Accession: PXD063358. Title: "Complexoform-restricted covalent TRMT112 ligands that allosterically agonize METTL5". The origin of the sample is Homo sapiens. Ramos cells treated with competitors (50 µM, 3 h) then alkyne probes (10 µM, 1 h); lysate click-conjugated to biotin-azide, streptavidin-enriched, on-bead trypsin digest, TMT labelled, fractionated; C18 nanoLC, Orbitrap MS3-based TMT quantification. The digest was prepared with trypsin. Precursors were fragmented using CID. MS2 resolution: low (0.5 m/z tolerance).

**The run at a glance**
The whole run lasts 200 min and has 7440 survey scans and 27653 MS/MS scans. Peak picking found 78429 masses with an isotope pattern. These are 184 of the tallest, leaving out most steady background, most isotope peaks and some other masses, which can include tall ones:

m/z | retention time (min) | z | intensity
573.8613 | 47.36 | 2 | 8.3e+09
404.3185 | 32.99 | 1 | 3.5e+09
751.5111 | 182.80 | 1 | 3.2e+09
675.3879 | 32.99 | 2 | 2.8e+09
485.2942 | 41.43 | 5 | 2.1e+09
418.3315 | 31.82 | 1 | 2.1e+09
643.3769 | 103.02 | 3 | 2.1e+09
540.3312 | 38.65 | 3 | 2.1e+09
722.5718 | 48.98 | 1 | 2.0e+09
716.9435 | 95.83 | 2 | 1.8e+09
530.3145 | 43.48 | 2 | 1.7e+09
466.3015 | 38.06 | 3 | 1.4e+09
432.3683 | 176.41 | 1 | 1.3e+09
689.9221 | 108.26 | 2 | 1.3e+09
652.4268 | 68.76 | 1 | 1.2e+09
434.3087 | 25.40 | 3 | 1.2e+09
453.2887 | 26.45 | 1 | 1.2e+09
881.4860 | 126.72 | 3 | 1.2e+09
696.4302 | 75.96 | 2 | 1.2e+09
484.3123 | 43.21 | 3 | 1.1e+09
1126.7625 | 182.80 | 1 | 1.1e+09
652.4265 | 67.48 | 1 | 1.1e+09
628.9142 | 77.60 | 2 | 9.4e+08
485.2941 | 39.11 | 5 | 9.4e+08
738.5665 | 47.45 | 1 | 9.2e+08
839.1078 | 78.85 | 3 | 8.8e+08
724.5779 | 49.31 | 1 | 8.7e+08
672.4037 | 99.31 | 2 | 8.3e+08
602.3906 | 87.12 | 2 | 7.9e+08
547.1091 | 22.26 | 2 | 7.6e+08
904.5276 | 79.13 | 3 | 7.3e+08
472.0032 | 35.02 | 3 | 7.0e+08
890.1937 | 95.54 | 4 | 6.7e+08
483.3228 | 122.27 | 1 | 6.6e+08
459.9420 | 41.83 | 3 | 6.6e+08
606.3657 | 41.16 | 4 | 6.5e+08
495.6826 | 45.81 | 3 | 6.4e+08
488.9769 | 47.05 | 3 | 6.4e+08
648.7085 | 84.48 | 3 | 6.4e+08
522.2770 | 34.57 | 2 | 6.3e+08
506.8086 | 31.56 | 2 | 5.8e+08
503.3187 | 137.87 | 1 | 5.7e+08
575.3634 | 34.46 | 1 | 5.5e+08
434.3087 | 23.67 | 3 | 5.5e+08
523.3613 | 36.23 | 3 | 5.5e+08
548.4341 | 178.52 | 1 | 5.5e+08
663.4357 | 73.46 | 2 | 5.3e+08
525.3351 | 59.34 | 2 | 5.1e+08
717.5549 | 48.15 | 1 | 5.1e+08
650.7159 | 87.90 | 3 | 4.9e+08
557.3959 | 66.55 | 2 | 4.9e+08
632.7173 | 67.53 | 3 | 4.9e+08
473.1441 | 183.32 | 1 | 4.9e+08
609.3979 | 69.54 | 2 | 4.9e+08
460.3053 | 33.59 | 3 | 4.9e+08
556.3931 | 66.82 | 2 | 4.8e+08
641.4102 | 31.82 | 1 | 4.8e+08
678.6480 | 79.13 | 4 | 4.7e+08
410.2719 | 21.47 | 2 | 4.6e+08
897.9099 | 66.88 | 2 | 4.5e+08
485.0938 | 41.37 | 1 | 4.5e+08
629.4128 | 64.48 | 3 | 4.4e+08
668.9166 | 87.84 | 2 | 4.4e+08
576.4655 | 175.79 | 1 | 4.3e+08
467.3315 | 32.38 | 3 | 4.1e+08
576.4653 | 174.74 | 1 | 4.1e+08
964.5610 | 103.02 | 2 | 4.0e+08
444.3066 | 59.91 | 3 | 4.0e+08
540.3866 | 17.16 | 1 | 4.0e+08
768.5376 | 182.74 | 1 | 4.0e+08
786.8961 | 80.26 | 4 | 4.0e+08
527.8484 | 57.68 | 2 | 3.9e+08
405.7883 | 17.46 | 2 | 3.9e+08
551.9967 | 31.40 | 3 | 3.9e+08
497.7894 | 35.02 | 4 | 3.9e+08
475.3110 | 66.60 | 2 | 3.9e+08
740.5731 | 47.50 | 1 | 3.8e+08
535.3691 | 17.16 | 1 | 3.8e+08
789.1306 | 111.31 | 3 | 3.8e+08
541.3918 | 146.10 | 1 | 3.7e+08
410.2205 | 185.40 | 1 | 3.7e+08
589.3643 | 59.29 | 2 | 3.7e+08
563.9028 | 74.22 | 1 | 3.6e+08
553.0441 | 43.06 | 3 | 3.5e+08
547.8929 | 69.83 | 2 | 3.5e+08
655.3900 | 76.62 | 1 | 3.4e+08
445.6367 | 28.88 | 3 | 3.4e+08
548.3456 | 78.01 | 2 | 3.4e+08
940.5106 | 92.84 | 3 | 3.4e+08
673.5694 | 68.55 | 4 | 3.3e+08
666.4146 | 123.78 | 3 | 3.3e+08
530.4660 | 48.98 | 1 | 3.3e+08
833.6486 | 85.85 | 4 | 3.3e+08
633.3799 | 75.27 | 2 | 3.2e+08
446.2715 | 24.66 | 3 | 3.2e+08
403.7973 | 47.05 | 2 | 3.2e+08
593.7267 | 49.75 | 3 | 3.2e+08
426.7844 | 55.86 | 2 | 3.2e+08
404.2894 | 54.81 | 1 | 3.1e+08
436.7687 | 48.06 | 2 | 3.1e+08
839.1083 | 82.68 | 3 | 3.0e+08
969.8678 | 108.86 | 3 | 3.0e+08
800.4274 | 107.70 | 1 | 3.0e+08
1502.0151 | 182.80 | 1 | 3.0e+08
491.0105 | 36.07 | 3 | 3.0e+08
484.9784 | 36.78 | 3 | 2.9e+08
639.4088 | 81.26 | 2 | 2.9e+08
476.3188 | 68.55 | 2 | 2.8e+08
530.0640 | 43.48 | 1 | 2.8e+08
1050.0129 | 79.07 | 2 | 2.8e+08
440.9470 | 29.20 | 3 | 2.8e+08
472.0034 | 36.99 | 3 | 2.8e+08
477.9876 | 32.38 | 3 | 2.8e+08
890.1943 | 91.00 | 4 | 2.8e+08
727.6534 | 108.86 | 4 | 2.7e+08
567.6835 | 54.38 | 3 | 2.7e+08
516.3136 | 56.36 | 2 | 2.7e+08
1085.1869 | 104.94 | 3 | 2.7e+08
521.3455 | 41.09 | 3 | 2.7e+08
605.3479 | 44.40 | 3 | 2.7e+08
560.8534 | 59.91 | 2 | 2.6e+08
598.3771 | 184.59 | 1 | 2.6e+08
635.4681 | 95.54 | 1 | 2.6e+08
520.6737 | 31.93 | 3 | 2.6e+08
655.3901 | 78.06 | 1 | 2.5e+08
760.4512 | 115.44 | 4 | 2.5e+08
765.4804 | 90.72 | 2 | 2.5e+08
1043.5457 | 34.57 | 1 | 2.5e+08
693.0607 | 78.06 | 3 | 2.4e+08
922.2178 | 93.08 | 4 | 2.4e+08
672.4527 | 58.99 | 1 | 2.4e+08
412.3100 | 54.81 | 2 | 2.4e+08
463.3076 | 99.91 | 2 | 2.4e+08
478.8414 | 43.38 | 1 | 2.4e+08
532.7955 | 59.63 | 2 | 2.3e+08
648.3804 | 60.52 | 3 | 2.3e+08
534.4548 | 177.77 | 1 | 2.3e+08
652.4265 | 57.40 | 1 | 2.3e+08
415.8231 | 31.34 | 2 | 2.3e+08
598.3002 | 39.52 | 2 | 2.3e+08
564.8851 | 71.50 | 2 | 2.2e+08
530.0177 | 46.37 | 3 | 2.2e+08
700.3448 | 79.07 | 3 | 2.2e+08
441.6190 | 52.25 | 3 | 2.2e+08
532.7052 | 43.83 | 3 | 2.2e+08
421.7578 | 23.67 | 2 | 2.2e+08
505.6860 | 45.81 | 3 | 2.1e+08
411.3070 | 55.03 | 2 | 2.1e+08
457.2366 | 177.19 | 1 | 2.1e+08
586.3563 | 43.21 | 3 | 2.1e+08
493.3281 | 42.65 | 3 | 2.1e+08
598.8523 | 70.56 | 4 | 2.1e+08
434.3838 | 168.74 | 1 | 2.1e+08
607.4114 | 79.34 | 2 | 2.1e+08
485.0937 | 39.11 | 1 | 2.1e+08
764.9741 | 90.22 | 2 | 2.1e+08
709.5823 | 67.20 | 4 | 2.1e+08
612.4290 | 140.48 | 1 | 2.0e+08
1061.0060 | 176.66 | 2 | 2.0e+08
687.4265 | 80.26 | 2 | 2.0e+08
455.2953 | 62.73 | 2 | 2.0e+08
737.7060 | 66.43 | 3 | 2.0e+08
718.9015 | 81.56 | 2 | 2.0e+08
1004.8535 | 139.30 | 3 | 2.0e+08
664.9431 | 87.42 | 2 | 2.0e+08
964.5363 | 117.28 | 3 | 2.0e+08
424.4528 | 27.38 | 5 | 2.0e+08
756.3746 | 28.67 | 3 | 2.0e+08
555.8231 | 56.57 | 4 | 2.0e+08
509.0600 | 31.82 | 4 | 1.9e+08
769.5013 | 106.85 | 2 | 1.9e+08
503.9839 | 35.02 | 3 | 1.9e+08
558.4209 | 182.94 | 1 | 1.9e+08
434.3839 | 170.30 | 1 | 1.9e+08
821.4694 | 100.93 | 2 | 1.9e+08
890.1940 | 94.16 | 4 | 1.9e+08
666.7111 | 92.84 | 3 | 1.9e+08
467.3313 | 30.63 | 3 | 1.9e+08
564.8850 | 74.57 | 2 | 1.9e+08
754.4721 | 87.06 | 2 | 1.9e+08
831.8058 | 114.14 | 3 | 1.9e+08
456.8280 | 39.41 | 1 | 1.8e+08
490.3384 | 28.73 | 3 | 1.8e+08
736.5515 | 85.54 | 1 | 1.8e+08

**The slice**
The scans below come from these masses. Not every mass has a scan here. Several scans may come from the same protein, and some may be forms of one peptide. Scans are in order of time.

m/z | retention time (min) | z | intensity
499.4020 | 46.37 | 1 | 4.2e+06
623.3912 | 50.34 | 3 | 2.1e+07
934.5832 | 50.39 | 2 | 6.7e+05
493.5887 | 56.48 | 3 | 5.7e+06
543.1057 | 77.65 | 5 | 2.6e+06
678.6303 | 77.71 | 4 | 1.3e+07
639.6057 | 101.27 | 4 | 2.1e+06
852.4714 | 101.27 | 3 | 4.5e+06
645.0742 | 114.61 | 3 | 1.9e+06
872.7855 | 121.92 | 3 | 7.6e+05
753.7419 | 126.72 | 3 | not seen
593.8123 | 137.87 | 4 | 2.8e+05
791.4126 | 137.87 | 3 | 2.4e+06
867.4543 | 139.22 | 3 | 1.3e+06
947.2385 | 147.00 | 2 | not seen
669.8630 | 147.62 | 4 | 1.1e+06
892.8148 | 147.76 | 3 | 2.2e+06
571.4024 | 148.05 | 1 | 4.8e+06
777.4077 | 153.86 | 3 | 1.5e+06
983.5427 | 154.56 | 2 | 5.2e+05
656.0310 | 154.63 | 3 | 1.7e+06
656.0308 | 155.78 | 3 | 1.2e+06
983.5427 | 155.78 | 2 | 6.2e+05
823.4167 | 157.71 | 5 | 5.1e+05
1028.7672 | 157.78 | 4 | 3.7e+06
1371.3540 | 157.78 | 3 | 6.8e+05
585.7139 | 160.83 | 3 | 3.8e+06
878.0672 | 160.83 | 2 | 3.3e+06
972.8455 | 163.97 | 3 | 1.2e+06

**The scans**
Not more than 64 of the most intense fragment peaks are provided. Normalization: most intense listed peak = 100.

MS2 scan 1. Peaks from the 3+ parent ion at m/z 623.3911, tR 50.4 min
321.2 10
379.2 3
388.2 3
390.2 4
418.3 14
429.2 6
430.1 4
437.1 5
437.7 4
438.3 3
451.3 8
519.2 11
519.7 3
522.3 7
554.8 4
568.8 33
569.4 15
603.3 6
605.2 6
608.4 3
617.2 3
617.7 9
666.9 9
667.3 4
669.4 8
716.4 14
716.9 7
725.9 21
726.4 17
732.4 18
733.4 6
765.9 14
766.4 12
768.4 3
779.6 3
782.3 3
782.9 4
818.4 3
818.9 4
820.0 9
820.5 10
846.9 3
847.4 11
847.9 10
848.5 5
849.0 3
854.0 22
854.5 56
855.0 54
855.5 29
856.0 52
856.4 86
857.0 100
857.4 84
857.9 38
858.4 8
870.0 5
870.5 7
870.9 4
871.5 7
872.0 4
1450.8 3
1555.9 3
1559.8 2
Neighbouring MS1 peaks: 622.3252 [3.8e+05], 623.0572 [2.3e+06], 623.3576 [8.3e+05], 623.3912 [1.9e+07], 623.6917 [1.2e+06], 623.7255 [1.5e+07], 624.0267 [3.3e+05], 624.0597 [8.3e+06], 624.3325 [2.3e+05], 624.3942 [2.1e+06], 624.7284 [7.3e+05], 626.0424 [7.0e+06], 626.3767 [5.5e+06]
Proposed sequence: [TMTpro]-IGQTK[TMTpro]PVVVYR, probability 99%
Source protein: Lymphoid-specific helicase (HELLS, Q9NRZ9)
Interpreted peaks: 321.2 (y2-NH3), 390.2 (a1), 418.3 (b1), 437.1 (y3), 519.2 (y4-NH3), 568.8 (b5^2), 603.3 (b3), 608.4 (b6-H2O^2), 666.9 (b7^2), 716.4 (b8^2), 725.9 (y10^2), 732.4 (y6), 733.4 (y6 iso1), 765.9 (b9^2), 847.4 (b10^2), 1450.8 (y10)

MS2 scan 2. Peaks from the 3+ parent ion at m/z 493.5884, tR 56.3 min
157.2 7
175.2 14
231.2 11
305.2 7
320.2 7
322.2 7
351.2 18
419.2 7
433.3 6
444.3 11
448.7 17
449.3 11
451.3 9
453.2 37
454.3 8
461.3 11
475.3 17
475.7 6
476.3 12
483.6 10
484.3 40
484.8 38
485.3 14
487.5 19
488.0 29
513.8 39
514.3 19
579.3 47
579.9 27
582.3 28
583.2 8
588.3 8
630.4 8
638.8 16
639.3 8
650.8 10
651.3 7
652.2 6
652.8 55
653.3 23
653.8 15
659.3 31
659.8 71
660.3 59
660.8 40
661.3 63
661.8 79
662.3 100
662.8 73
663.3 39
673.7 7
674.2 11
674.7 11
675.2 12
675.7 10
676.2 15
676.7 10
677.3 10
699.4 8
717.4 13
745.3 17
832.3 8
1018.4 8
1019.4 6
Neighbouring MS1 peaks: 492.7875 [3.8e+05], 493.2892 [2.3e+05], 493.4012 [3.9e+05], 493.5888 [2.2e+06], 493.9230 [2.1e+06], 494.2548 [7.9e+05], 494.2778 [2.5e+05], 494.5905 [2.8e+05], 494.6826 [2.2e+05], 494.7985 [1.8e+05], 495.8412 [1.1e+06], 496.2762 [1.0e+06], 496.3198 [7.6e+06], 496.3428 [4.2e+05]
Proposed sequence: [TMTpro]-RWSYEMFR, probability 99%
Source protein: Acetyl-CoA carboxylase 1 (ACACA, Q13085)
Interpreted peaks: 157.2 (y1-H2O), 175.2 (y1), 231.2 (b1^2), 305.2 (y2-NH3), 322.2 (y2), 433.3 (a1), 449.3 (b4^2), 453.2 (y3), 454.3 (y3 iso1), 461.3 (b1), 488.0 (precursor-H2O^3), 513.8 (b5^2), 579.3 (b6^2), 582.3 (y4), 583.2 (y4 iso1), 630.4 (b2-NH3), 652.8 (b7^2), 717.4 (b3-NH3), 745.3 (y5), 832.3 (y6), 1018.4 (y7), 1019.4 (y7 iso1)

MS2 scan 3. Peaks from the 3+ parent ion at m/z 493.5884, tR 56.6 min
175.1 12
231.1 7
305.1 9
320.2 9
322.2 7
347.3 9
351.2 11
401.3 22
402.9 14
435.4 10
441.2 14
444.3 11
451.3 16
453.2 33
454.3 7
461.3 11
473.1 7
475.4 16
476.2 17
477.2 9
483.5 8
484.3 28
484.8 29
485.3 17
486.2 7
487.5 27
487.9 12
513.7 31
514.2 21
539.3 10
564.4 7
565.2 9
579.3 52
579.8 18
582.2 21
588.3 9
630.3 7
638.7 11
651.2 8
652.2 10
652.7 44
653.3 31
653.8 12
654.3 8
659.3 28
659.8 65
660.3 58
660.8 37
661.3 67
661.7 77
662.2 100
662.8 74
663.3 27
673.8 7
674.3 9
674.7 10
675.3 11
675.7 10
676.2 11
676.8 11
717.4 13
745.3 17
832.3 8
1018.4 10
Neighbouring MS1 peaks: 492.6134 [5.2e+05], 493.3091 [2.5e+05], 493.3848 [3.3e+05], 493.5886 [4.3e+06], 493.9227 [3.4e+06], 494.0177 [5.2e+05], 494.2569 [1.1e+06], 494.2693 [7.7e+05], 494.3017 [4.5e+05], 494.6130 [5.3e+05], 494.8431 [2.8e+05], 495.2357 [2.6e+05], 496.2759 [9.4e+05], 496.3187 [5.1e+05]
Same precursor as scan 2 and at about the same time. The peaks in common include scan 2's b7^2, y1, y2, y3, y4, y5, y6 and y7.
Proposed sequence: [TMTpro]-RWSYEMFR, probability 99%
Source protein: Acetyl-CoA carboxylase 1 (ACACA, Q13085)
Interpreted peaks: 175.1 (y1), 231.1 (b1^2), 305.1 (y2-NH3), 322.2 (y2), 453.2 (y3), 454.3 (y3 iso1), 461.3 (b1), 487.9 (precursor-H2O^3), 513.7 (b5^2), 564.4 (y4-H2O), 579.3 (b6^2), 582.2 (y4), 630.3 (b2-NH3), 652.7 (b7^2), 717.4 (b3-NH3), 745.3 (y5), 832.3 (y6), 1018.4 (y7)

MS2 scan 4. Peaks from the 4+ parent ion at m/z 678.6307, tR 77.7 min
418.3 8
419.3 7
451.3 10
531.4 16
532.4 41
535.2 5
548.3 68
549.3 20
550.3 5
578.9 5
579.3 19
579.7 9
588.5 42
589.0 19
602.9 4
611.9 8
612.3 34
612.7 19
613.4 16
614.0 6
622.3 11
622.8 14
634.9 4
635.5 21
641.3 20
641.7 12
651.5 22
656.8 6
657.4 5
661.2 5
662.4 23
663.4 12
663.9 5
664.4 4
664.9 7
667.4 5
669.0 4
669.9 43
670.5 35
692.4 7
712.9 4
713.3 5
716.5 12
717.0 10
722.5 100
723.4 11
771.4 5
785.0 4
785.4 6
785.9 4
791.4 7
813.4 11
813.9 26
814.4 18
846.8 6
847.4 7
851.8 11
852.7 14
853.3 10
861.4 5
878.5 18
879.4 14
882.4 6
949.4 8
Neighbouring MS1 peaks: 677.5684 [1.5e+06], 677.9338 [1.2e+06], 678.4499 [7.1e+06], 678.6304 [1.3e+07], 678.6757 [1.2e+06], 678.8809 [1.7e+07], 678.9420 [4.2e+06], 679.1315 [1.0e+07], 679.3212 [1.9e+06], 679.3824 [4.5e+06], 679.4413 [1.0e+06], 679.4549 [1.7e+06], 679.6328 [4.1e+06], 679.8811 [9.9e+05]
Proposed sequence: [TMTpro]-RIPVQAVWAGWGHASENPK[TMTpro], probability 99%
Source protein: Acetyl-CoA carboxylase 1 (ACACA, Q13085) (or a close relative)
Interpreted peaks: 451.3 (y1), 531.4 (y2-NH3), 548.3 (y2), 549.3 (y2 iso1), 588.5 (b13^3), 612.3 (b14^3), 641.3 (b15^3), 662.4 (y3), 722.5 (b17^3), 785.0 (b11^2), 791.4 (y4), 813.4 (b12^2 or y12-H2O^2), 878.5 (y5), 949.4 (y6)

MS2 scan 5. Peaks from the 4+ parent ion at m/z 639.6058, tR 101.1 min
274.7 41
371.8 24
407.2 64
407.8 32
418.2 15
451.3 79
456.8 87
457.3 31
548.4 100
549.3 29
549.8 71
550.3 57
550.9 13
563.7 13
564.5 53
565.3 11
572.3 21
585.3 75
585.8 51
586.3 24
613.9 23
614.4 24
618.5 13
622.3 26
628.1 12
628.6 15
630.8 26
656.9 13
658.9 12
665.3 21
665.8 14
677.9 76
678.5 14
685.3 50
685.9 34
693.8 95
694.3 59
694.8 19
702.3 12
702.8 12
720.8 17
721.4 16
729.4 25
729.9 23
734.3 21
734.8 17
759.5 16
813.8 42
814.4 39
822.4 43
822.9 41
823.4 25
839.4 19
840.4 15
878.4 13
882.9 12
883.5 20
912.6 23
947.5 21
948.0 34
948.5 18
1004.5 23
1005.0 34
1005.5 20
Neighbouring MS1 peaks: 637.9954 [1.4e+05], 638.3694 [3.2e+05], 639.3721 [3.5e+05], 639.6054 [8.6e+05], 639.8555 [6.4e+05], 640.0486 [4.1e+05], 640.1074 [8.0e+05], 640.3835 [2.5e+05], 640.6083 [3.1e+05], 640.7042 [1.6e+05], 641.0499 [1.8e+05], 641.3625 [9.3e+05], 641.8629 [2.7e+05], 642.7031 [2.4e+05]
Relative to scan 4, the neutral mass is about 156.10 Da lighter. Recurring here: that scan's y1, y2 and y5.
Proposed sequence: [TMTpro]-IPVQAVWAGWGHASENPK[TMTpro], probability 99%
Source protein: Acetyl-CoA carboxylase 1 (ACACA, Q13085) (or a close relative)
Interpreted peaks: 418.2 (b1), 451.3 (y1), 548.4 (y2), 549.3 (y2 iso1), 613.9 (b9^2), 665.3 (y9^2), 693.8 (y10^2), 729.4 (y11^2), 822.4 (y12^2), 839.4 (b13^2), 878.4 (y5), 882.9 (b14^2), 912.6 (b6), 948.0 (b15^2), 1005.0 (b16^2)

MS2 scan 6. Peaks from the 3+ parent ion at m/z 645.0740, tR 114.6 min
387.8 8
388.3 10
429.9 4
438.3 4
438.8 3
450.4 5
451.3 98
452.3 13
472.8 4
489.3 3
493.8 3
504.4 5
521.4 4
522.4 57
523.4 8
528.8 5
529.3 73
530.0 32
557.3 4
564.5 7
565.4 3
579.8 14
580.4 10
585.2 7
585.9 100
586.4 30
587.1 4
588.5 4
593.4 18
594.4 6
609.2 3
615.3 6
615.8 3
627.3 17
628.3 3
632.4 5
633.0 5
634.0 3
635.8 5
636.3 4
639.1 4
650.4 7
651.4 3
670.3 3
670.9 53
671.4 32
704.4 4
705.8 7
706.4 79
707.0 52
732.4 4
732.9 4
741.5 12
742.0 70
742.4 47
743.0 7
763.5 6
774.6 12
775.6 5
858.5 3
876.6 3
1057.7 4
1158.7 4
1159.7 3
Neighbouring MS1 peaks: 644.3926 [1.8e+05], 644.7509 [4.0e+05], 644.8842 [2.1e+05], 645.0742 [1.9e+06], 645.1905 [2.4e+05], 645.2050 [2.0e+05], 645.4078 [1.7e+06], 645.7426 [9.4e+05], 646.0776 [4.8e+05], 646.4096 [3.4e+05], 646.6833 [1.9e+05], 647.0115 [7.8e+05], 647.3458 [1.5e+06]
Proposed sequence: no peptide assigned

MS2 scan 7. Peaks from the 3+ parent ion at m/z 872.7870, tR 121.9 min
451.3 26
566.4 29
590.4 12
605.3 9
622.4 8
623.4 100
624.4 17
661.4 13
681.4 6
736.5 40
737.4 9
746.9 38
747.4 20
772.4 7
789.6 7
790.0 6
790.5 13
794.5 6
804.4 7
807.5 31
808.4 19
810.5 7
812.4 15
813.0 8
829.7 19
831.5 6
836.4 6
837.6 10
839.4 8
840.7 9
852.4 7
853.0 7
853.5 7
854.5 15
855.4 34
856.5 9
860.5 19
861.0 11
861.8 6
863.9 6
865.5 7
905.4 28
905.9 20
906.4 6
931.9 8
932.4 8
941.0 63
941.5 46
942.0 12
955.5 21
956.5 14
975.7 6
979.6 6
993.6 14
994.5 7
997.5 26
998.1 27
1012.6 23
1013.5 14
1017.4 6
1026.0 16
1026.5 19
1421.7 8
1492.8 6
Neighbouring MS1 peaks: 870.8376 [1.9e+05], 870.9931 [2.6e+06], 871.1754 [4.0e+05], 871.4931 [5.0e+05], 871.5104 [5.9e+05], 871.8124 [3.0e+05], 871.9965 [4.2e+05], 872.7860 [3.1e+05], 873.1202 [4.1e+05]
Proposed sequence: [TMTpro]-N[Deamidated]GIAFM[Oxidation]GPPSQAMWALGDK[TMTpro], probability 95%
Source protein: Acetyl-CoA carboxylase 1 (ACACA, Q13085)
Interpreted peaks: 451.3 (y1), 566.4 (y2), 590.4 (b3), 605.3 (y3-H2O), 623.4 (y3), 624.4 (y3 iso1), 661.4 (b4), 736.5 (y4), 737.4 (y4 iso1), 746.9 (b12^2), 789.6 (y5-H2O), 790.5 (b5-H2O or y5-NH3), 807.5 (y5), 812.4 (b13^2), 831.5 (y13^2), 905.9 (b14^2), 931.9 (b15-H2O^2), 941.0 (b15^2), 955.5 (b6), 956.5 (b6 iso1), 993.6 (y6), 997.5 (b16^2), 1012.6 (b7), 1013.5 (b7 iso1), 1026.0 (b17^2), 1421.7 (b11), 1492.8 (b12)

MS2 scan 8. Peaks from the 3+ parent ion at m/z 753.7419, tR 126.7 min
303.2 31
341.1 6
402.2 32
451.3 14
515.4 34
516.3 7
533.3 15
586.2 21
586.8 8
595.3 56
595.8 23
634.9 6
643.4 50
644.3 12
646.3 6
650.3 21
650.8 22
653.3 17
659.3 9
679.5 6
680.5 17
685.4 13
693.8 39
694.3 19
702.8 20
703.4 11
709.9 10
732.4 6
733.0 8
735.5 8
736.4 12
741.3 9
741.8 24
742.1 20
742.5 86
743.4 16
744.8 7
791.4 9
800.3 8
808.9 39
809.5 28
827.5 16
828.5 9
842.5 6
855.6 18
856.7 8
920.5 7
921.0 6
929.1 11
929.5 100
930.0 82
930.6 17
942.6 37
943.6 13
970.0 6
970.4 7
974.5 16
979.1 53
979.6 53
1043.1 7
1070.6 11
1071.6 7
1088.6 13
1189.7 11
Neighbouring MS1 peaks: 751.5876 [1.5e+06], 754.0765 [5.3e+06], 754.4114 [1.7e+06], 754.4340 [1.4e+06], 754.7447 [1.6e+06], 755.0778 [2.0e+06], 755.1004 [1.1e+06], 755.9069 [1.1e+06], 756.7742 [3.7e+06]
Proposed sequence: [TMTpro]-EVFFM[Oxidation]NTQSIVQLVQR, probability 99%
Source protein: Acetyl-CoA carboxylase 1 (ACACA, Q13085)
Interpreted peaks: 303.2 (y2), 402.2 (y3), 515.4 (y4), 516.3 (y4 iso1), 533.3 (b2), 595.3 (b7^2), 643.4 (y5), 644.3 (y5 iso1), 650.3 (b8-H2O^2), 659.3 (b8^2), 680.5 (b3), 693.8 (b9-H2O^2), 702.8 (b9^2), 742.5 (y6), 743.4 (y6 iso1), 808.9 (b11^2), 827.5 (b4), 828.5 (b4 iso1), 855.6 (y7), 856.7 (y7 iso1), 920.5 (b13-H2O^2), 929.5 (b13^2), 942.6 (y8), 943.6 (y8 iso1), 970.0 (b14-H2O^2), 974.5 (b5), 979.1 (b14^2), 1043.1 (b15^2), 1070.6 (y9), 1088.6 (b6), 1189.7 (b7)

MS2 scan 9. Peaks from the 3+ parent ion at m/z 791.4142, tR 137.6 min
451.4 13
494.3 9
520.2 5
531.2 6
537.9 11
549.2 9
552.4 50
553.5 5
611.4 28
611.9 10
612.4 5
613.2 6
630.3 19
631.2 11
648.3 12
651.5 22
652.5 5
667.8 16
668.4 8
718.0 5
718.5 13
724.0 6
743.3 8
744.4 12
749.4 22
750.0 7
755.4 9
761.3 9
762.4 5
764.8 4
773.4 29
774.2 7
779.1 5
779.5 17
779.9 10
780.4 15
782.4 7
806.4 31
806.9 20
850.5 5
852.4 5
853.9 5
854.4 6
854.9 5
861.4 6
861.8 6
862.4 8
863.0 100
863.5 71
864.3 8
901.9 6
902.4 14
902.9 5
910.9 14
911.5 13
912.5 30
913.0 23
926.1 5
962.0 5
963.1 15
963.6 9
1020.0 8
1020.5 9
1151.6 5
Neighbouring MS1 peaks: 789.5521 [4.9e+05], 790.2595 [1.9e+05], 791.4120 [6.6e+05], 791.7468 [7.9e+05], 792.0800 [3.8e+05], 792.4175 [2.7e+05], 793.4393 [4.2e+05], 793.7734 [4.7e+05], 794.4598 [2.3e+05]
Proposed sequence: SDMNTVLNYIFSHAQVTK[TMTpro], probability 99%
Source protein: Acetyl-CoA carboxylase 1 (ACACA, Q13085)
Interpreted peaks: 451.4 (y1), 531.2 (b5-H2O), 537.9 (y7^2), 549.2 (b5), 552.4 (y2), 553.5 (y2 iso1), 611.4 (y8^2), 630.3 (b6-H2O), 648.3 (b6), 651.5 (y3), 652.5 (y3 iso1), 667.8 (y9^2), 743.3 (b7-H2O), 744.4 (b7-NH3), 749.4 (y10^2), 761.3 (b7), 762.4 (b7 iso1), 779.5 (y4), 806.4 (y11^2), 850.5 (y5), 861.4 (b15^2), 863.0 (y12^2), 910.9 (b16^2), 912.5 (y13^2), 963.1 (y14^2), 1020.0 (y15^2), 1151.6 (b10)

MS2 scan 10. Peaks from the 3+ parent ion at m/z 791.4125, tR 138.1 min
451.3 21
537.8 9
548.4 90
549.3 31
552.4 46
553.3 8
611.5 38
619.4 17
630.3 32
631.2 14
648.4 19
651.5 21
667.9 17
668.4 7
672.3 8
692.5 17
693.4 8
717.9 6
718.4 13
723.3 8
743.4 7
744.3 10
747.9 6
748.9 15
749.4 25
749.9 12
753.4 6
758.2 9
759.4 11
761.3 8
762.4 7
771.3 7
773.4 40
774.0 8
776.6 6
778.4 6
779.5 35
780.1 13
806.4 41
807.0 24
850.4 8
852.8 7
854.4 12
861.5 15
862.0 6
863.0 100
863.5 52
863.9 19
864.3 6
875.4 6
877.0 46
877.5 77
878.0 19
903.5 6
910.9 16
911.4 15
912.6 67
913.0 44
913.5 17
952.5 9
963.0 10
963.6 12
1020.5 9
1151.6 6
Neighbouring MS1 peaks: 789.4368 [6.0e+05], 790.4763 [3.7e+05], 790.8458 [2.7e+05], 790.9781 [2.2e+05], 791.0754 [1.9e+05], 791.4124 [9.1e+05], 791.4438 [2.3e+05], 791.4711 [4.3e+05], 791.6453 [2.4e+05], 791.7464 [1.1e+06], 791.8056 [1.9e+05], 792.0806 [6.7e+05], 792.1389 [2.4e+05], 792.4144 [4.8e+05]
The same precursor as scan 9. Recurring here: that scan's y7^2, y8^2, y9^2, y10^2, y11^2, y12^2, y13^2 and y14^2.
Proposed sequence: SDMNTVLNYIFSHAQVTK[TMTpro], probability 99%
Source protein: Acetyl-CoA carboxylase 1 (ACACA, Q13085)
Interpreted peaks: 451.3 (y1), 537.8 (y7^2), 552.4 (y2), 553.3 (y2 iso1), 611.5 (y8^2), 630.3 (b6-H2O), 631.2 (b6-H2O iso1), 648.4 (b6), 651.5 (y3), 667.9 (y9^2), 743.4 (b7-H2O), 749.4 (y10^2), 779.5 (y4), 806.4 (y11^2), 861.5 (b15^2), 863.0 (y12^2), 875.4 (b8), 910.9 (b16^2), 912.6 (y13^2), 952.5 (b17-H2O^2), 963.0 (y14^2), 1020.5 (b9-H2O or y15^2), 1151.6 (b10)

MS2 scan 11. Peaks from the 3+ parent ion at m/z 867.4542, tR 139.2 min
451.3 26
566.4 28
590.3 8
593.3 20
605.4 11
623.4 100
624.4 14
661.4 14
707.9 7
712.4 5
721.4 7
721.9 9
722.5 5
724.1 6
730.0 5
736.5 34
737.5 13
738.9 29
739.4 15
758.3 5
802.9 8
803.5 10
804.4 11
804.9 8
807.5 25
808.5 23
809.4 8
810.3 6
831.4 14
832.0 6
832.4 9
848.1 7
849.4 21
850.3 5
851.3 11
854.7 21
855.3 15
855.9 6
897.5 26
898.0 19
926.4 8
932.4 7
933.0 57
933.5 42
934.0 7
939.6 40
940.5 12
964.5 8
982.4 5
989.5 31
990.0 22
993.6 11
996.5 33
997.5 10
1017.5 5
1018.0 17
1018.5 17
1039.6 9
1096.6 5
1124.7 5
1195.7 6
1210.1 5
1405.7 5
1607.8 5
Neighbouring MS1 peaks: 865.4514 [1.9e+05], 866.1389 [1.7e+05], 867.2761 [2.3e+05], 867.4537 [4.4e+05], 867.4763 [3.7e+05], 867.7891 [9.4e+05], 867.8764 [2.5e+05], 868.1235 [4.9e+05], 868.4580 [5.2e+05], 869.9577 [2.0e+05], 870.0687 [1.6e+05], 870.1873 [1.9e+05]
Compared with scan 7, the neutral mass is about 16.00 Da lighter. The peaks in common include scan 7's b4, y1, y2, y3, y4, y5, y6 and y13^2. Moved by the same mass, divided by the ion's charge: that scan's b6 to 939.6, b7 to 996.5, b11 to 1405.7, b12^2 to 738.9, b13^2 to 804.4.
Proposed sequence: [TMTpro]-N[Deamidated]GIAFMGPPSQAMWALGDK[TMTpro], probability 95%
Source protein: Acetyl-CoA carboxylase 1 (ACACA, Q13085)
Interpreted peaks: 451.3 (y1), 566.4 (y2), 590.3 (b3), 605.4 (y3-H2O), 623.4 (y3), 624.4 (y3 iso1), 661.4 (b4), 730.0 (b12-H2O^2), 736.5 (y4), 737.5 (y4 iso1), 738.9 (b12^2), 802.9 (y12^2), 804.4 (b13^2), 807.5 (y5), 831.4 (y13^2), 933.0 (b15^2), 939.6 (b6), 940.5 (b6 iso1), 989.5 (b16^2), 993.6 (y6), 996.5 (b7), 997.5 (b7 iso1), 1018.0 (b17^2), 1124.7 (y7), 1195.7 (y8), 1405.7 (b11), 1607.8 (b13)

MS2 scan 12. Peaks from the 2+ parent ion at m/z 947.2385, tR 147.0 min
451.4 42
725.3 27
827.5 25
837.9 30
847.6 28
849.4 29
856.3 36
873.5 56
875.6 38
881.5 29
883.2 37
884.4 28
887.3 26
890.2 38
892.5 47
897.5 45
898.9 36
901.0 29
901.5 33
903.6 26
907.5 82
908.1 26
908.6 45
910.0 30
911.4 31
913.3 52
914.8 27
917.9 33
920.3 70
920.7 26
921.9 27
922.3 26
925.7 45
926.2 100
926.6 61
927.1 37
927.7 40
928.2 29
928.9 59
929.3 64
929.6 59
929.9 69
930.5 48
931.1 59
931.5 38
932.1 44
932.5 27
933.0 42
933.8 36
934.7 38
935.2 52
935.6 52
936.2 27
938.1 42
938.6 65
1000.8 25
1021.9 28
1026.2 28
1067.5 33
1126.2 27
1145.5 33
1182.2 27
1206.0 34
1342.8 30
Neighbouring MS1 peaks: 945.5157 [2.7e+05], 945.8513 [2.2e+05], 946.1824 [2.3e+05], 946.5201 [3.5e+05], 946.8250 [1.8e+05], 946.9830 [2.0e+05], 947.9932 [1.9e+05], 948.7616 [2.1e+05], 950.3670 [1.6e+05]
Proposed sequence: unknown

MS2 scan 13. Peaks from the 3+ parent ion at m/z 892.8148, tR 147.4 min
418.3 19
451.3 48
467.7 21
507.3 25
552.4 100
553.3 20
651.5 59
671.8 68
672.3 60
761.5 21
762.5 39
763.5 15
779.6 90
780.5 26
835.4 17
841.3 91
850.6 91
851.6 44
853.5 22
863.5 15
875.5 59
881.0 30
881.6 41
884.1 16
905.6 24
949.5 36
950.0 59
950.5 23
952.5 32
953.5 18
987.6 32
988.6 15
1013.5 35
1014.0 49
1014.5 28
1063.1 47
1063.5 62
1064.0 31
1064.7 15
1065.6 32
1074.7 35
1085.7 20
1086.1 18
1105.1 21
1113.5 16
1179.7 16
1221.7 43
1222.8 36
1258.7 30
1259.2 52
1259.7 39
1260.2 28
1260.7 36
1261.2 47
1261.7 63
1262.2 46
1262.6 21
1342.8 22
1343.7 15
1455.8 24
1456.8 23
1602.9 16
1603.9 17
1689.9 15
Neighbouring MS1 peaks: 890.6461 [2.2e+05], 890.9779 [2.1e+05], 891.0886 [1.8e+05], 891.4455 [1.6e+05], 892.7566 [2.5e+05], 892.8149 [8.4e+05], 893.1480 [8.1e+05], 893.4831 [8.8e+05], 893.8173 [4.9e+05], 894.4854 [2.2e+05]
Relative to scan 9, this peptide measures about 304.20 Da heavier. Recurring here: scan 9's y1, y2, y3, y4 and y5. Moved by the same mass, divided by the ion's charge: scan 9's b5 to 853.5, b6 to 952.5, b7 to 1065.6, b10 to 1455.8, b15^2 to 1013.5.
Proposed sequence: [TMTpro]-SDMNTVLNYIFSHAQVTK[TMTpro], probability 99%
Source protein: Acetyl-CoA carboxylase 1 (ACACA, Q13085)
Interpreted peaks: 451.3 (y1), 507.3 (b2), 552.4 (y2), 553.3 (y2 iso1), 651.5 (y3), 671.8 (b9^2), 761.5 (y4-H2O), 762.5 (y17^3 or y4-NH3), 779.6 (y4), 780.5 (y4 iso1), 835.4 (b5-H2O), 850.6 (y5), 851.6 (y5 iso1), 853.5 (b5), 949.5 (b14^2), 952.5 (b6), 953.5 (b6 iso1), 987.6 (y6), 988.6 (y6 iso1), 1013.5 (b15^2), 1063.5 (b16^2), 1065.6 (b7), 1074.7 (y7), 1085.7 (y16^2), 1113.5 (b17^2), 1179.7 (b8), 1221.7 (y8), 1222.8 (y8 iso1), 1342.8 (b9), 1343.7 (b9 iso1), 1455.8 (b10), 1456.8 (b10 iso1), 1602.9 (b11), 1603.9 (b11 iso1), 1689.9 (b12)

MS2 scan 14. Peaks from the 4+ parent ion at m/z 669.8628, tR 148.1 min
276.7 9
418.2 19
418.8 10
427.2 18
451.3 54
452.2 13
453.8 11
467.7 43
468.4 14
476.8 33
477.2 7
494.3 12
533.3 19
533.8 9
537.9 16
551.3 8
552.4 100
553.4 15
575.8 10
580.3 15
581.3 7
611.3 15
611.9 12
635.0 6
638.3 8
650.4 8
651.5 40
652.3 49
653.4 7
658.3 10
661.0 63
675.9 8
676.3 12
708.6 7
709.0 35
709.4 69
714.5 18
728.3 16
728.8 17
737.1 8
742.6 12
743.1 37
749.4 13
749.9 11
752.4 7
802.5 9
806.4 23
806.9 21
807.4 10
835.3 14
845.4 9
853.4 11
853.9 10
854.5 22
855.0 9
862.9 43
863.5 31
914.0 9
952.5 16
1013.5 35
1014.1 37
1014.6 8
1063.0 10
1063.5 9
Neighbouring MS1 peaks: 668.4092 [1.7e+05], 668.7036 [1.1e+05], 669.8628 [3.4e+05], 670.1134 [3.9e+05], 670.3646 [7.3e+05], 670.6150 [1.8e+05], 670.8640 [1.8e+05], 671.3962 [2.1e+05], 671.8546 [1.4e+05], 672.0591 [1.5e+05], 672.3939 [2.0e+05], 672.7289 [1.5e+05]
Same neutral mass as scan 13, in a different charge state. Shared peaks include that scan's b5, b6, b15^2, y1, y2 and y3.
Proposed sequence: [TMTpro]-SDMNTVLNYIFSHAQVTK[TMTpro], probability 99%
Source protein: Acetyl-CoA carboxylase 1 (ACACA, Q13085)
Interpreted peaks: 276.7 (y2^2), 451.3 (y1), 452.2 (y1 iso1), 552.4 (y2), 553.4 (y2 iso1), 638.3 (b3), 651.5 (y3), 728.3 (b10^2), 749.4 (y10^2), 752.4 (b4), 806.4 (y11^2), 835.3 (b5-H2O), 845.4 (b12^2), 853.4 (b5), 862.9 (y12^2), 914.0 (b13^2), 952.5 (b6), 1013.5 (b15^2), 1063.0 (b16^2)

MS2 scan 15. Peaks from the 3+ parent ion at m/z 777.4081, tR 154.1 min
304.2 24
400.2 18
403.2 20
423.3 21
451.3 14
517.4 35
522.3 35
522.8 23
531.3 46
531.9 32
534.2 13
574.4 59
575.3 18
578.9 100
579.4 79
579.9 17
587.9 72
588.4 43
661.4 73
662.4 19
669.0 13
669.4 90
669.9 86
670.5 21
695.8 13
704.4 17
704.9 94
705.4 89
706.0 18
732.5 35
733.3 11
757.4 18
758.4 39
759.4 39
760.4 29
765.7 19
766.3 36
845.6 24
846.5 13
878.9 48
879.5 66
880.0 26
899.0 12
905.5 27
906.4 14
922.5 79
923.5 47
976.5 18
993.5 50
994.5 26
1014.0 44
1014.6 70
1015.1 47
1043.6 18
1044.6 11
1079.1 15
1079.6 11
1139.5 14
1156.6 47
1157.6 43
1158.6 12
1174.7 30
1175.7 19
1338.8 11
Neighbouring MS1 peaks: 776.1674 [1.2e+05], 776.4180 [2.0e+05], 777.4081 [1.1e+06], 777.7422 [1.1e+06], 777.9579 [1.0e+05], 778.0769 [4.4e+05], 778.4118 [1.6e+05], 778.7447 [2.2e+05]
Proposed sequence: [TMTpro]-QWLIDTLYAFNSGNVER, probability 99%
Source protein: 26S proteasome non-ATPase regulatory subunit 13 (PSMD13, Q9UNM6)
Interpreted peaks: 304.2 (y2), 403.2 (y3), 423.3 (b4^2), 517.4 (y4), 574.4 (y5), 575.3 (y5 iso1), 578.9 (y10^2), 661.4 (y6), 662.4 (y6 iso1), 669.4 (b8^2), 704.4 (a3), 704.9 (b9^2), 732.5 (b3), 757.4 (y7-H2O), 845.6 (b4), 846.5 (b4 iso1), 878.9 (b12^2), 905.5 (y8-NH3), 906.4 (y8-NH3 iso1), 922.5 (y8), 923.5 (y8 iso1), 976.5 (y9-NH3), 993.5 (y9), 994.5 (y9 iso1), 1014.0 (b15^2), 1043.6 (b6-H2O), 1139.5 (y10-NH3), 1156.6 (y10), 1157.6 (y10 iso1), 1174.7 (b7), 1175.7 (b7 iso1)

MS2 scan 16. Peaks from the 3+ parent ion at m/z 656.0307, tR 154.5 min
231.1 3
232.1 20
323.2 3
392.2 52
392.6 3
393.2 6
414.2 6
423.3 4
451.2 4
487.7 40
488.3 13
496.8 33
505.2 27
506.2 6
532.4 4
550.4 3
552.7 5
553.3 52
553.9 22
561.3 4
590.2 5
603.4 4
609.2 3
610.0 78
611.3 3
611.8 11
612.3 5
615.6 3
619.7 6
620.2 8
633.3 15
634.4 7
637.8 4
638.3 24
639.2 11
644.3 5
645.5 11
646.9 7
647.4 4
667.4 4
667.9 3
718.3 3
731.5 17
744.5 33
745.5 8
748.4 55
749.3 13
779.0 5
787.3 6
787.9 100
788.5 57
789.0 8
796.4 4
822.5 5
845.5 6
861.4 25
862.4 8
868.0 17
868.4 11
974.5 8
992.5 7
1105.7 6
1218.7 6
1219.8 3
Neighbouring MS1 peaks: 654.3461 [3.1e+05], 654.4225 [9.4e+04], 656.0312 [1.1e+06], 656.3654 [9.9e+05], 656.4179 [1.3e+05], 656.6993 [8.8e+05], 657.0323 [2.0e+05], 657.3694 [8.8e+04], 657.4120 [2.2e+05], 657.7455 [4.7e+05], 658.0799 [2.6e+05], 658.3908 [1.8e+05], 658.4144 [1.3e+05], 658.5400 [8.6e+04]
Proposed sequence: [TMTpro]-NLLVTM[Oxidation]LIDQLC[Carbamidomethyl]GR, probability 99%
Source protein: Acetyl-CoA carboxylase 1 (ACACA, Q13085)
Interpreted peaks: 232.1 (y2), 392.2 (y3), 487.7 (y8^2), 496.8 (b6^2), 505.2 (y4), 506.2 (y4 iso1), 532.4 (b2), 553.3 (b7^2), 561.3 (y9^2), 610.0 (b8^2), 611.8 (y10^2), 633.3 (y5), 634.4 (y5 iso1), 645.5 (b3), 667.4 (b9^2), 731.5 (b10^2), 744.5 (b4), 745.5 (b4 iso1), 748.4 (y6), 749.3 (y6 iso1), 779.0 (b11-H2O^2), 787.9 (b11^2), 845.5 (b5), 861.4 (y7), 862.4 (y7 iso1), 868.0 (b12^2), 974.5 (y8), 992.5 (b6), 1105.7 (b7), 1218.7 (b8), 1219.8 (b8 iso1)

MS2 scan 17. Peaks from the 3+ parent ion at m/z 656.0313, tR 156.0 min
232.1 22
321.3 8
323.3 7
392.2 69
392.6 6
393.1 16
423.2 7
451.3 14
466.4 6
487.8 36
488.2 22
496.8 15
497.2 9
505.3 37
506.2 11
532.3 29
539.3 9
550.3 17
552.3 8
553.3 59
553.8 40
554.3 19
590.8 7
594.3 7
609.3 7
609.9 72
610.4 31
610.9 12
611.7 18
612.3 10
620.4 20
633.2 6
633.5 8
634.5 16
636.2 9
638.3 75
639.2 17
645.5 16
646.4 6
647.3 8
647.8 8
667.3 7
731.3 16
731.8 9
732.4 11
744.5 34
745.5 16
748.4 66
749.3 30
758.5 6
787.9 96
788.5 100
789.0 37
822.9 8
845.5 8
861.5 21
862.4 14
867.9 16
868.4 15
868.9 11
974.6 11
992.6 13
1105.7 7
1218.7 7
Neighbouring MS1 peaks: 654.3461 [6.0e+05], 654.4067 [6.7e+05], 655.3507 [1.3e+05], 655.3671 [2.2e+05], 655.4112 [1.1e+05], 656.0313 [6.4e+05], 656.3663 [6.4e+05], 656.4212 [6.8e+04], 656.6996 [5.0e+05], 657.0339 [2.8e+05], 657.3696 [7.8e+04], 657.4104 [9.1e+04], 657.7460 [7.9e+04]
The same precursor as scan 16. The peaks in common include scan 16's y3, y4, y5, y6, y7, y8, y8^2 and y10^2.
Proposed sequence: [TMTpro]-NLLVTM[Oxidation]LIDQLC[Carbamidomethyl]GR, probability 99%
Source protein: Acetyl-CoA carboxylase 1 (ACACA, Q13085)
Interpreted peaks: 232.1 (y2), 323.3 (b3^2), 392.2 (y3), 487.8 (y8^2), 505.3 (y4), 506.2 (y4 iso1), 532.3 (b2), 552.3 (y9-H2O^2), 553.3 (b7^2), 609.9 (b8^2), 611.7 (y10^2), 633.2 (y5), 645.5 (b3), 646.4 (b3 iso1), 667.3 (b9^2), 731.8 (b10^2), 744.5 (b4), 745.5 (b4 iso1), 748.4 (y6), 749.3 (y6 iso1), 787.9 (b11^2), 845.5 (b5), 861.5 (y7), 862.4 (y7 iso1), 867.9 (b12^2), 974.6 (y8), 992.6 (b6), 1105.7 (b7), 1218.7 (b8)

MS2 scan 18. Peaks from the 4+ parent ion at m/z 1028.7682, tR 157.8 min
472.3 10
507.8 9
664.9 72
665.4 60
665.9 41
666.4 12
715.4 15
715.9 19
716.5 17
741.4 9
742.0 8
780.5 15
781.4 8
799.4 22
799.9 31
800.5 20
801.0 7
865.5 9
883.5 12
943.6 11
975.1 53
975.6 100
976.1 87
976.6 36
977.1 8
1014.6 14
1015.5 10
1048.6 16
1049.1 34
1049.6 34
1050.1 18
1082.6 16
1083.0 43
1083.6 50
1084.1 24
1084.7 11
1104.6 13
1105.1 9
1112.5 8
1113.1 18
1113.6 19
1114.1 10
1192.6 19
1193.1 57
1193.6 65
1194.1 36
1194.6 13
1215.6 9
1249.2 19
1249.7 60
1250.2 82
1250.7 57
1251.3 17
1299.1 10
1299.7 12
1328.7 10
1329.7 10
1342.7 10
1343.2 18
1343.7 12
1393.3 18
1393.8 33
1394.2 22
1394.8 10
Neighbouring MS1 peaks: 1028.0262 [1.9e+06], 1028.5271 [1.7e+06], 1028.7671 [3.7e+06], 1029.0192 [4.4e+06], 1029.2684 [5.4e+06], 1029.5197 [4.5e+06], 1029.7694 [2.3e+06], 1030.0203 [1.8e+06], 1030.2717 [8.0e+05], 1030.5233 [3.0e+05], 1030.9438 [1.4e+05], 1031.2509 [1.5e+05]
Proposed sequence: [TMTpro]-EM[Oxidation]AQYASNITSVLC[Carbamidomethyl]QFPSQQIANILDSHAATLNR, probability 90%
Source protein: Acetyl-CoA carboxylase 1 (ACACA, Q13085)
Interpreted peaks: 742.0 (y20^3), 780.5 (b4), 781.4 (b4 iso1), 943.6 (b5), 975.1 (y18^2), 1014.6 (b6), 1015.5 (b6 iso1), 1048.6 (y19^2), 1083.6 (b7-H2O), 1112.5 (y20^2), 1192.6 (y21^2 or y11-H2O), 1215.6 (b8), 1249.2 (y22^2), 1299.1 (y23^2), 1328.7 (b9), 1329.7 (b9 iso1)

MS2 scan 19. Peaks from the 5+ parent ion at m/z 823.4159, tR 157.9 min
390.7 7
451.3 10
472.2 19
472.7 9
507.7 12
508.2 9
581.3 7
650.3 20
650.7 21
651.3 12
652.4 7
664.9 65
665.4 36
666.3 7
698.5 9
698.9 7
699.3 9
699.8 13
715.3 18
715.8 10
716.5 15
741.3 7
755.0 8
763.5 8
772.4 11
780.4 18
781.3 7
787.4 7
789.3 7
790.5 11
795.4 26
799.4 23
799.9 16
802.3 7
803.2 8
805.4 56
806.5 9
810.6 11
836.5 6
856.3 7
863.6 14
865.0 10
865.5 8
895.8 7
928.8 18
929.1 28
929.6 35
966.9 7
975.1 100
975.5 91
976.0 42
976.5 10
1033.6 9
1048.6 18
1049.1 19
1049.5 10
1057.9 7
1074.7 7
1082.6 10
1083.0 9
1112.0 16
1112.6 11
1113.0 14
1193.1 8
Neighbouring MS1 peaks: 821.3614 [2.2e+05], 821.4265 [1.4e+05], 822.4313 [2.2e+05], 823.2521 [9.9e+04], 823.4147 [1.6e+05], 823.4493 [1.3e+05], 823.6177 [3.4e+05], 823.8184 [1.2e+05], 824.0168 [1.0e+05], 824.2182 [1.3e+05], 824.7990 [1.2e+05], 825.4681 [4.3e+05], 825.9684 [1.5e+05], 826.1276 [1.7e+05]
Proposed sequence: [TMTpro]-EM[Oxidation]AQYASNITSVLC[Carbamidomethyl]QFPSQQIANILDSHAATLNR via the M+1 peak, probability 85% / none of these, probability 15%
Source protein: Acetyl-CoA carboxylase 1 (ACACA, Q13085)
Interpreted peaks: 581.3 (b2), 664.9 (b9^2), 698.5 (y13^2), 755.0 (y14^2), 763.5 (b4-NH3), 780.4 (b4), 781.3 (b4 iso1), 929.1 (y25^3), 975.1 (y18^2), 1048.6 (y19^2), 1112.6 (y20^2)

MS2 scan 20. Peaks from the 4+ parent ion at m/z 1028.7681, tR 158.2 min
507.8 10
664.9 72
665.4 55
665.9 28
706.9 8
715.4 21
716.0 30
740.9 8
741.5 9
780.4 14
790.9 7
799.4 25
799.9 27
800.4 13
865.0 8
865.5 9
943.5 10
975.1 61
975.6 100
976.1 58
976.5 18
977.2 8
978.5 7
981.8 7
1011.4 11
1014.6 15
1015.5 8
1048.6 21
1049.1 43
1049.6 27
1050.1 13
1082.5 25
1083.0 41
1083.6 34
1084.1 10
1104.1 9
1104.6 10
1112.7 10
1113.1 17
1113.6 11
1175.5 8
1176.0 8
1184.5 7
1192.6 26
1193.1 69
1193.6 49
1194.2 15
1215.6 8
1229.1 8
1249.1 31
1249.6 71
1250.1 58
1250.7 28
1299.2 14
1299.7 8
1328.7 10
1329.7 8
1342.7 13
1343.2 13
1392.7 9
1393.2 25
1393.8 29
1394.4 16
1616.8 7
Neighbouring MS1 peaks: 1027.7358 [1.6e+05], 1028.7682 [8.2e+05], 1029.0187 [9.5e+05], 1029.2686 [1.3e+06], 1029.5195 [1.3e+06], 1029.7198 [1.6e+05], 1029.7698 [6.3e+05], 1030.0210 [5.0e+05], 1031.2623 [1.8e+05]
Same precursor as scan 18 and at about the same time. The peaks in common include that scan's b5, b6, b8, b9, y18^2, y19^2, y20^2 and y22^2.
Proposed sequence: [TMTpro]-EM[Oxidation]AQYASNITSVLC[Carbamidomethyl]QFPSQQIANILDSHAATLNR, probability 90%
Source protein: Acetyl-CoA carboxylase 1 (ACACA, Q13085)
Interpreted peaks: 664.9 (b9^2), 780.4 (b4), 943.5 (b5), 975.1 (y18^2), 1014.6 (b6), 1015.5 (b6 iso1), 1048.6 (y19^2), 1083.6 (b7-H2O), 1112.7 (y20^2), 1192.6 (y21^2 or y11-H2O), 1193.6 (y11-NH3), 1215.6 (b8), 1249.1 (y22^2), 1328.7 (b9), 1329.7 (b9 iso1), 1392.7 (y25^2)

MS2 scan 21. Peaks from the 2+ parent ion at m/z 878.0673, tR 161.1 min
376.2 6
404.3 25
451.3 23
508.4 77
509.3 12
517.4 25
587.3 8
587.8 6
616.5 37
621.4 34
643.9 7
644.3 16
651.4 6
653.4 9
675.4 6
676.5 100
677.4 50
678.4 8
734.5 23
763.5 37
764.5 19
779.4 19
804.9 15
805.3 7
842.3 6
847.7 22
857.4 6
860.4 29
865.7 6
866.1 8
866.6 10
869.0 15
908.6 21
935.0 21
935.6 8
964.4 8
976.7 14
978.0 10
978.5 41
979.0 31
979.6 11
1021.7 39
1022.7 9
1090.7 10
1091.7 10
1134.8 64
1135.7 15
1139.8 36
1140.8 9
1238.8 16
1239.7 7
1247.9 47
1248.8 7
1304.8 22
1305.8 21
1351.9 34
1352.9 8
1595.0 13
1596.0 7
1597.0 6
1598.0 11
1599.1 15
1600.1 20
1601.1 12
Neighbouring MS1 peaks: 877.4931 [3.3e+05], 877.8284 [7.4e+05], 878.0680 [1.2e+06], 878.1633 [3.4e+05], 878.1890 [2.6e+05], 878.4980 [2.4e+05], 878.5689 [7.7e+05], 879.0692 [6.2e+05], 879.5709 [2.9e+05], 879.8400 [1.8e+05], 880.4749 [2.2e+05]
Proposed sequence: [TMTpro]-VLVYELLLGK[TMTpro], probability 99%
Source protein: 28S rRNA (cytosine-C(5))-methyltransferase (NSUN5, Q96P11)
Interpreted peaks: 376.2 (a1), 404.3 (b1), 451.3 (y1), 508.4 (y2), 509.3 (y2 iso1), 517.4 (b2), 616.5 (b3), 621.4 (y3), 676.5 (y9^2), 734.5 (y4), 779.4 (b4), 847.7 (y5), 869.0 (precursor-H2O^2), 908.6 (b5), 976.7 (y6), 1021.7 (b6), 1022.7 (b6 iso1), 1134.8 (b7), 1135.7 (b7 iso1), 1139.8 (y7), 1140.8 (y7 iso1), 1238.8 (y8), 1239.7 (y8 iso1), 1247.9 (b8), 1248.8 (b8 iso1), 1304.8 (b9), 1305.8 (b9 iso1), 1351.9 (y9), 1352.9 (y9 iso1)

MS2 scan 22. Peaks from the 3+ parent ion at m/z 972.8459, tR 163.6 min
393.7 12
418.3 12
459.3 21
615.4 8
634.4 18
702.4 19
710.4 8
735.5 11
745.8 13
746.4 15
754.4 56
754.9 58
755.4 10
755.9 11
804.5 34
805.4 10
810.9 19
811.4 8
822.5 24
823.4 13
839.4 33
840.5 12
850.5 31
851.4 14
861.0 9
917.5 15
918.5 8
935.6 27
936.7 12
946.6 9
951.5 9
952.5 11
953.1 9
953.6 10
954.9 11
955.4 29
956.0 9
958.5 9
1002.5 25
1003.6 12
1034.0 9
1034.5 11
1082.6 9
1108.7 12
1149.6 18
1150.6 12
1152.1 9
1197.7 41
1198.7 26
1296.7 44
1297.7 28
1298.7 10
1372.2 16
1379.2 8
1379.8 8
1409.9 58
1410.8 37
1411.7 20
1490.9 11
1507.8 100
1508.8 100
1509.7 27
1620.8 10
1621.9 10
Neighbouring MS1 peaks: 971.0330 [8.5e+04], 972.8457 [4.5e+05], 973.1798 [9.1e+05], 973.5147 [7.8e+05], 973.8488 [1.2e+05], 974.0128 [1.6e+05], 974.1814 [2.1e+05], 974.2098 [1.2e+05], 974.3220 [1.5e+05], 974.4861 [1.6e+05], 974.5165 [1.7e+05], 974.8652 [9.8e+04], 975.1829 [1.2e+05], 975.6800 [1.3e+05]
Proposed sequence: [TMTpro]-LSETSIFDVLPNFFYHSNQVVR, probability 99%
Source protein: Acetyl-CoA carboxylase 1 (ACACA, Q13085)
Interpreted peaks: 418.3 (b1), 615.4 (y5), 634.4 (b3), 702.4 (y6), 735.5 (b4), 754.4 (y12^2), 804.5 (b5-H2O), 805.4 (b5-H2O iso1), 810.9 (y13^2 or b12^2), 822.5 (b5), 823.4 (b5 iso1), 839.4 (y7), 840.5 (y7 iso1), 917.5 (b6-H2O), 918.5 (b6-H2O iso1), 935.6 (b6), 936.7 (b6 iso1), 1002.5 (y8), 1003.6 (y8 iso1), 1082.6 (b7 or y18-H2O^2), 1149.6 (y9), 1150.6 (y9 iso1), 1197.7 (b8), 1198.7 (b8 iso1), 1296.7 (y10 or b9), 1409.9 (b10), 1410.8 (b10 iso1), 1507.8 (y12), 1508.8 (y12 iso1), 1620.8 (y13 or b12)

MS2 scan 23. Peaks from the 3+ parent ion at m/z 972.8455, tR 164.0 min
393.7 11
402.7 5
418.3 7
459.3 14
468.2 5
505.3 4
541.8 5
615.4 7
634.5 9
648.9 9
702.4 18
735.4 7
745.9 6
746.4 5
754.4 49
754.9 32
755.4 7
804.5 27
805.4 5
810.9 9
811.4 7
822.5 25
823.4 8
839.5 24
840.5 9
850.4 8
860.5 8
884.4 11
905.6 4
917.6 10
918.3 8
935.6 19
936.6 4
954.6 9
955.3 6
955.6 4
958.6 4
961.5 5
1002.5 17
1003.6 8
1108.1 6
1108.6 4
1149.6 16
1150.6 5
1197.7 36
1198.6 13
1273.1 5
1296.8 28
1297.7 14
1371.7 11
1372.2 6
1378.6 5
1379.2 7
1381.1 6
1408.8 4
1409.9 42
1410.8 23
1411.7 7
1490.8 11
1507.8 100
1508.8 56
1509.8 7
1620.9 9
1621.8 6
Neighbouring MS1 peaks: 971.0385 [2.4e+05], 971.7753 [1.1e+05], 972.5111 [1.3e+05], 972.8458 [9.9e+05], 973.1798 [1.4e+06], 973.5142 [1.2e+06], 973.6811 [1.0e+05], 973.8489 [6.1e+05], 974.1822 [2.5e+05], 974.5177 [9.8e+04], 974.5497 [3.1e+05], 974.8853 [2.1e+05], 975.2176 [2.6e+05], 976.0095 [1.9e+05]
Same precursor as scan 22 and at about the same time. Shared peaks include that scan's b10, y5, y6, y7, y8, y9, y12 and y12^2.
Proposed sequence: [TMTpro]-LSETSIFDVLPNFFYHSNQVVR, probability 99%
Source protein: Acetyl-CoA carboxylase 1 (ACACA, Q13085)
Interpreted peaks: 418.3 (b1), 505.3 (b2), 615.4 (y5), 634.5 (b3), 648.9 (y10^2 or b9^2), 702.4 (y6), 735.4 (b4), 754.4 (y12^2), 804.5 (b5-H2O), 805.4 (b5-H2O iso1), 810.9 (y13^2 or b12^2), 822.5 (b5), 823.4 (b5 iso1), 839.5 (y7), 840.5 (y7 iso1), 860.5 (y14^2), 884.4 (b13^2), 917.6 (b6-H2O), 918.3 (y15^2), 935.6 (b6), 936.6 (b6 iso1), 1002.5 (y8), 1003.6 (y8 iso1), 1108.1 (b16^2), 1149.6 (y9), 1150.6 (y9 iso1), 1197.7 (b8), 1198.6 (b8 iso1), 1296.8 (b9 or y10), 1371.7 (b21^2), 1409.9 (b10), 1490.8 (y12-NH3), 1507.8 (y12), 1508.8 (y12 iso1), 1620.9 (y13 or b12)

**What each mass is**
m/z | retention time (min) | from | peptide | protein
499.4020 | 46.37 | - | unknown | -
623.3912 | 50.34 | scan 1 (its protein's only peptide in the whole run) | [TMTpro]-IGQTK[TMTpro]PVVVYR | HELLS (rests on one peptide)
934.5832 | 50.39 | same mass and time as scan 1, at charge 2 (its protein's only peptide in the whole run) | [TMTpro]-IGQTK[TMTpro]PVVVYR | HELLS (rests on one peptide)
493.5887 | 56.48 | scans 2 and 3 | [TMTpro]-RWSYEMFR | ACACA
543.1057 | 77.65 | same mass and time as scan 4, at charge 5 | [TMTpro]-RIPVQAVWAGWGHASENPK[TMTpro] | ACACA (or a close relative)
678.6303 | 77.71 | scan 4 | [TMTpro]-RIPVQAVWAGWGHASENPK[TMTpro] | ACACA (or a close relative)
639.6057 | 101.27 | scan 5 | [TMTpro]-IPVQAVWAGWGHASENPK[TMTpro] | ACACA (or a close relative)
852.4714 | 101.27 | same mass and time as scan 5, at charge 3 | [TMTpro]-IPVQAVWAGWGHASENPK[TMTpro] | ACACA (or a close relative)
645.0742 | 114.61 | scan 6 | unknown | -
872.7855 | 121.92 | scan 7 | [TMTpro]-N[Deamidated]GIAFM[Oxidation]GPPSQAMWALGDK[TMTpro] | ACACA
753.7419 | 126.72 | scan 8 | [TMTpro]-EVFFM[Oxidation]NTQSIVQLVQR | ACACA
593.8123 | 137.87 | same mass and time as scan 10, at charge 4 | SDMNTVLNYIFSHAQVTK[TMTpro] | ACACA
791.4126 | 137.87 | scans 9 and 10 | SDMNTVLNYIFSHAQVTK[TMTpro] | ACACA
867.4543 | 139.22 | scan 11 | [TMTpro]-N[Deamidated]GIAFMGPPSQAMWALGDK[TMTpro] | ACACA
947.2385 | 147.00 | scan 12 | unknown | -
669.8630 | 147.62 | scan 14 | [TMTpro]-SDMNTVLNYIFSHAQVTK[TMTpro] | ACACA
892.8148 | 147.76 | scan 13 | [TMTpro]-SDMNTVLNYIFSHAQVTK[TMTpro] | ACACA
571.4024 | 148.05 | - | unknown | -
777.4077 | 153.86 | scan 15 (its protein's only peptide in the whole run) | [TMTpro]-QWLIDTLYAFNSGNVER | PSMD13 (rests on one peptide)
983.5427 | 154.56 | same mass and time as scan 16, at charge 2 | [TMTpro]-NLLVTM[Oxidation]LIDQLC[Carbamidomethyl]GR | ACACA
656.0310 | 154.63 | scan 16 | [TMTpro]-NLLVTM[Oxidation]LIDQLC[Carbamidomethyl]GR | ACACA
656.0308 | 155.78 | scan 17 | [TMTpro]-NLLVTM[Oxidation]LIDQLC[Carbamidomethyl]GR | ACACA
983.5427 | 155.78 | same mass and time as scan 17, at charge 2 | [TMTpro]-NLLVTM[Oxidation]LIDQLC[Carbamidomethyl]GR | ACACA
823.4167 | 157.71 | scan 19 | [TMTpro]-EM[Oxidation]AQYASNITSVLC[Carbamidomethyl]QFPSQQIANILDSHAATLNR via the M+1 peak | ACACA
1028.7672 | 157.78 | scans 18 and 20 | [TMTpro]-EM[Oxidation]AQYASNITSVLC[Carbamidomethyl]QFPSQQIANILDSHAATLNR | ACACA
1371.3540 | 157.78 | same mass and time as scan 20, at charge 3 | [TMTpro]-EM[Oxidation]AQYASNITSVLC[Carbamidomethyl]QFPSQQIANILDSHAATLNR | ACACA
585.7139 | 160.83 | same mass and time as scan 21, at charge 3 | [TMTpro]-VLVYELLLGK[TMTpro] | NSUN5
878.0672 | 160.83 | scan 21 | [TMTpro]-VLVYELLLGK[TMTpro] | NSUN5
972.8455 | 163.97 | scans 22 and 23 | [TMTpro]-LSETSIFDVLPNFFYHSNQVVR | ACACA

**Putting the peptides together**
- Scans 2, 3, 4, 5, 7, 8, 9, 10, 11, 13, 14, 16, 17, 18, 19, 20, 22 and 23: 9 peptides of Acetyl-CoA carboxylase 1 (ACACA, Q13085). These scans cover residues 139-146, 199-217, 225-243, 921-954, 959-974, 1019-1036, 1038-1051 and 1125-1146 of its 2346 residues. 2 of the peptides could also come from a close relative.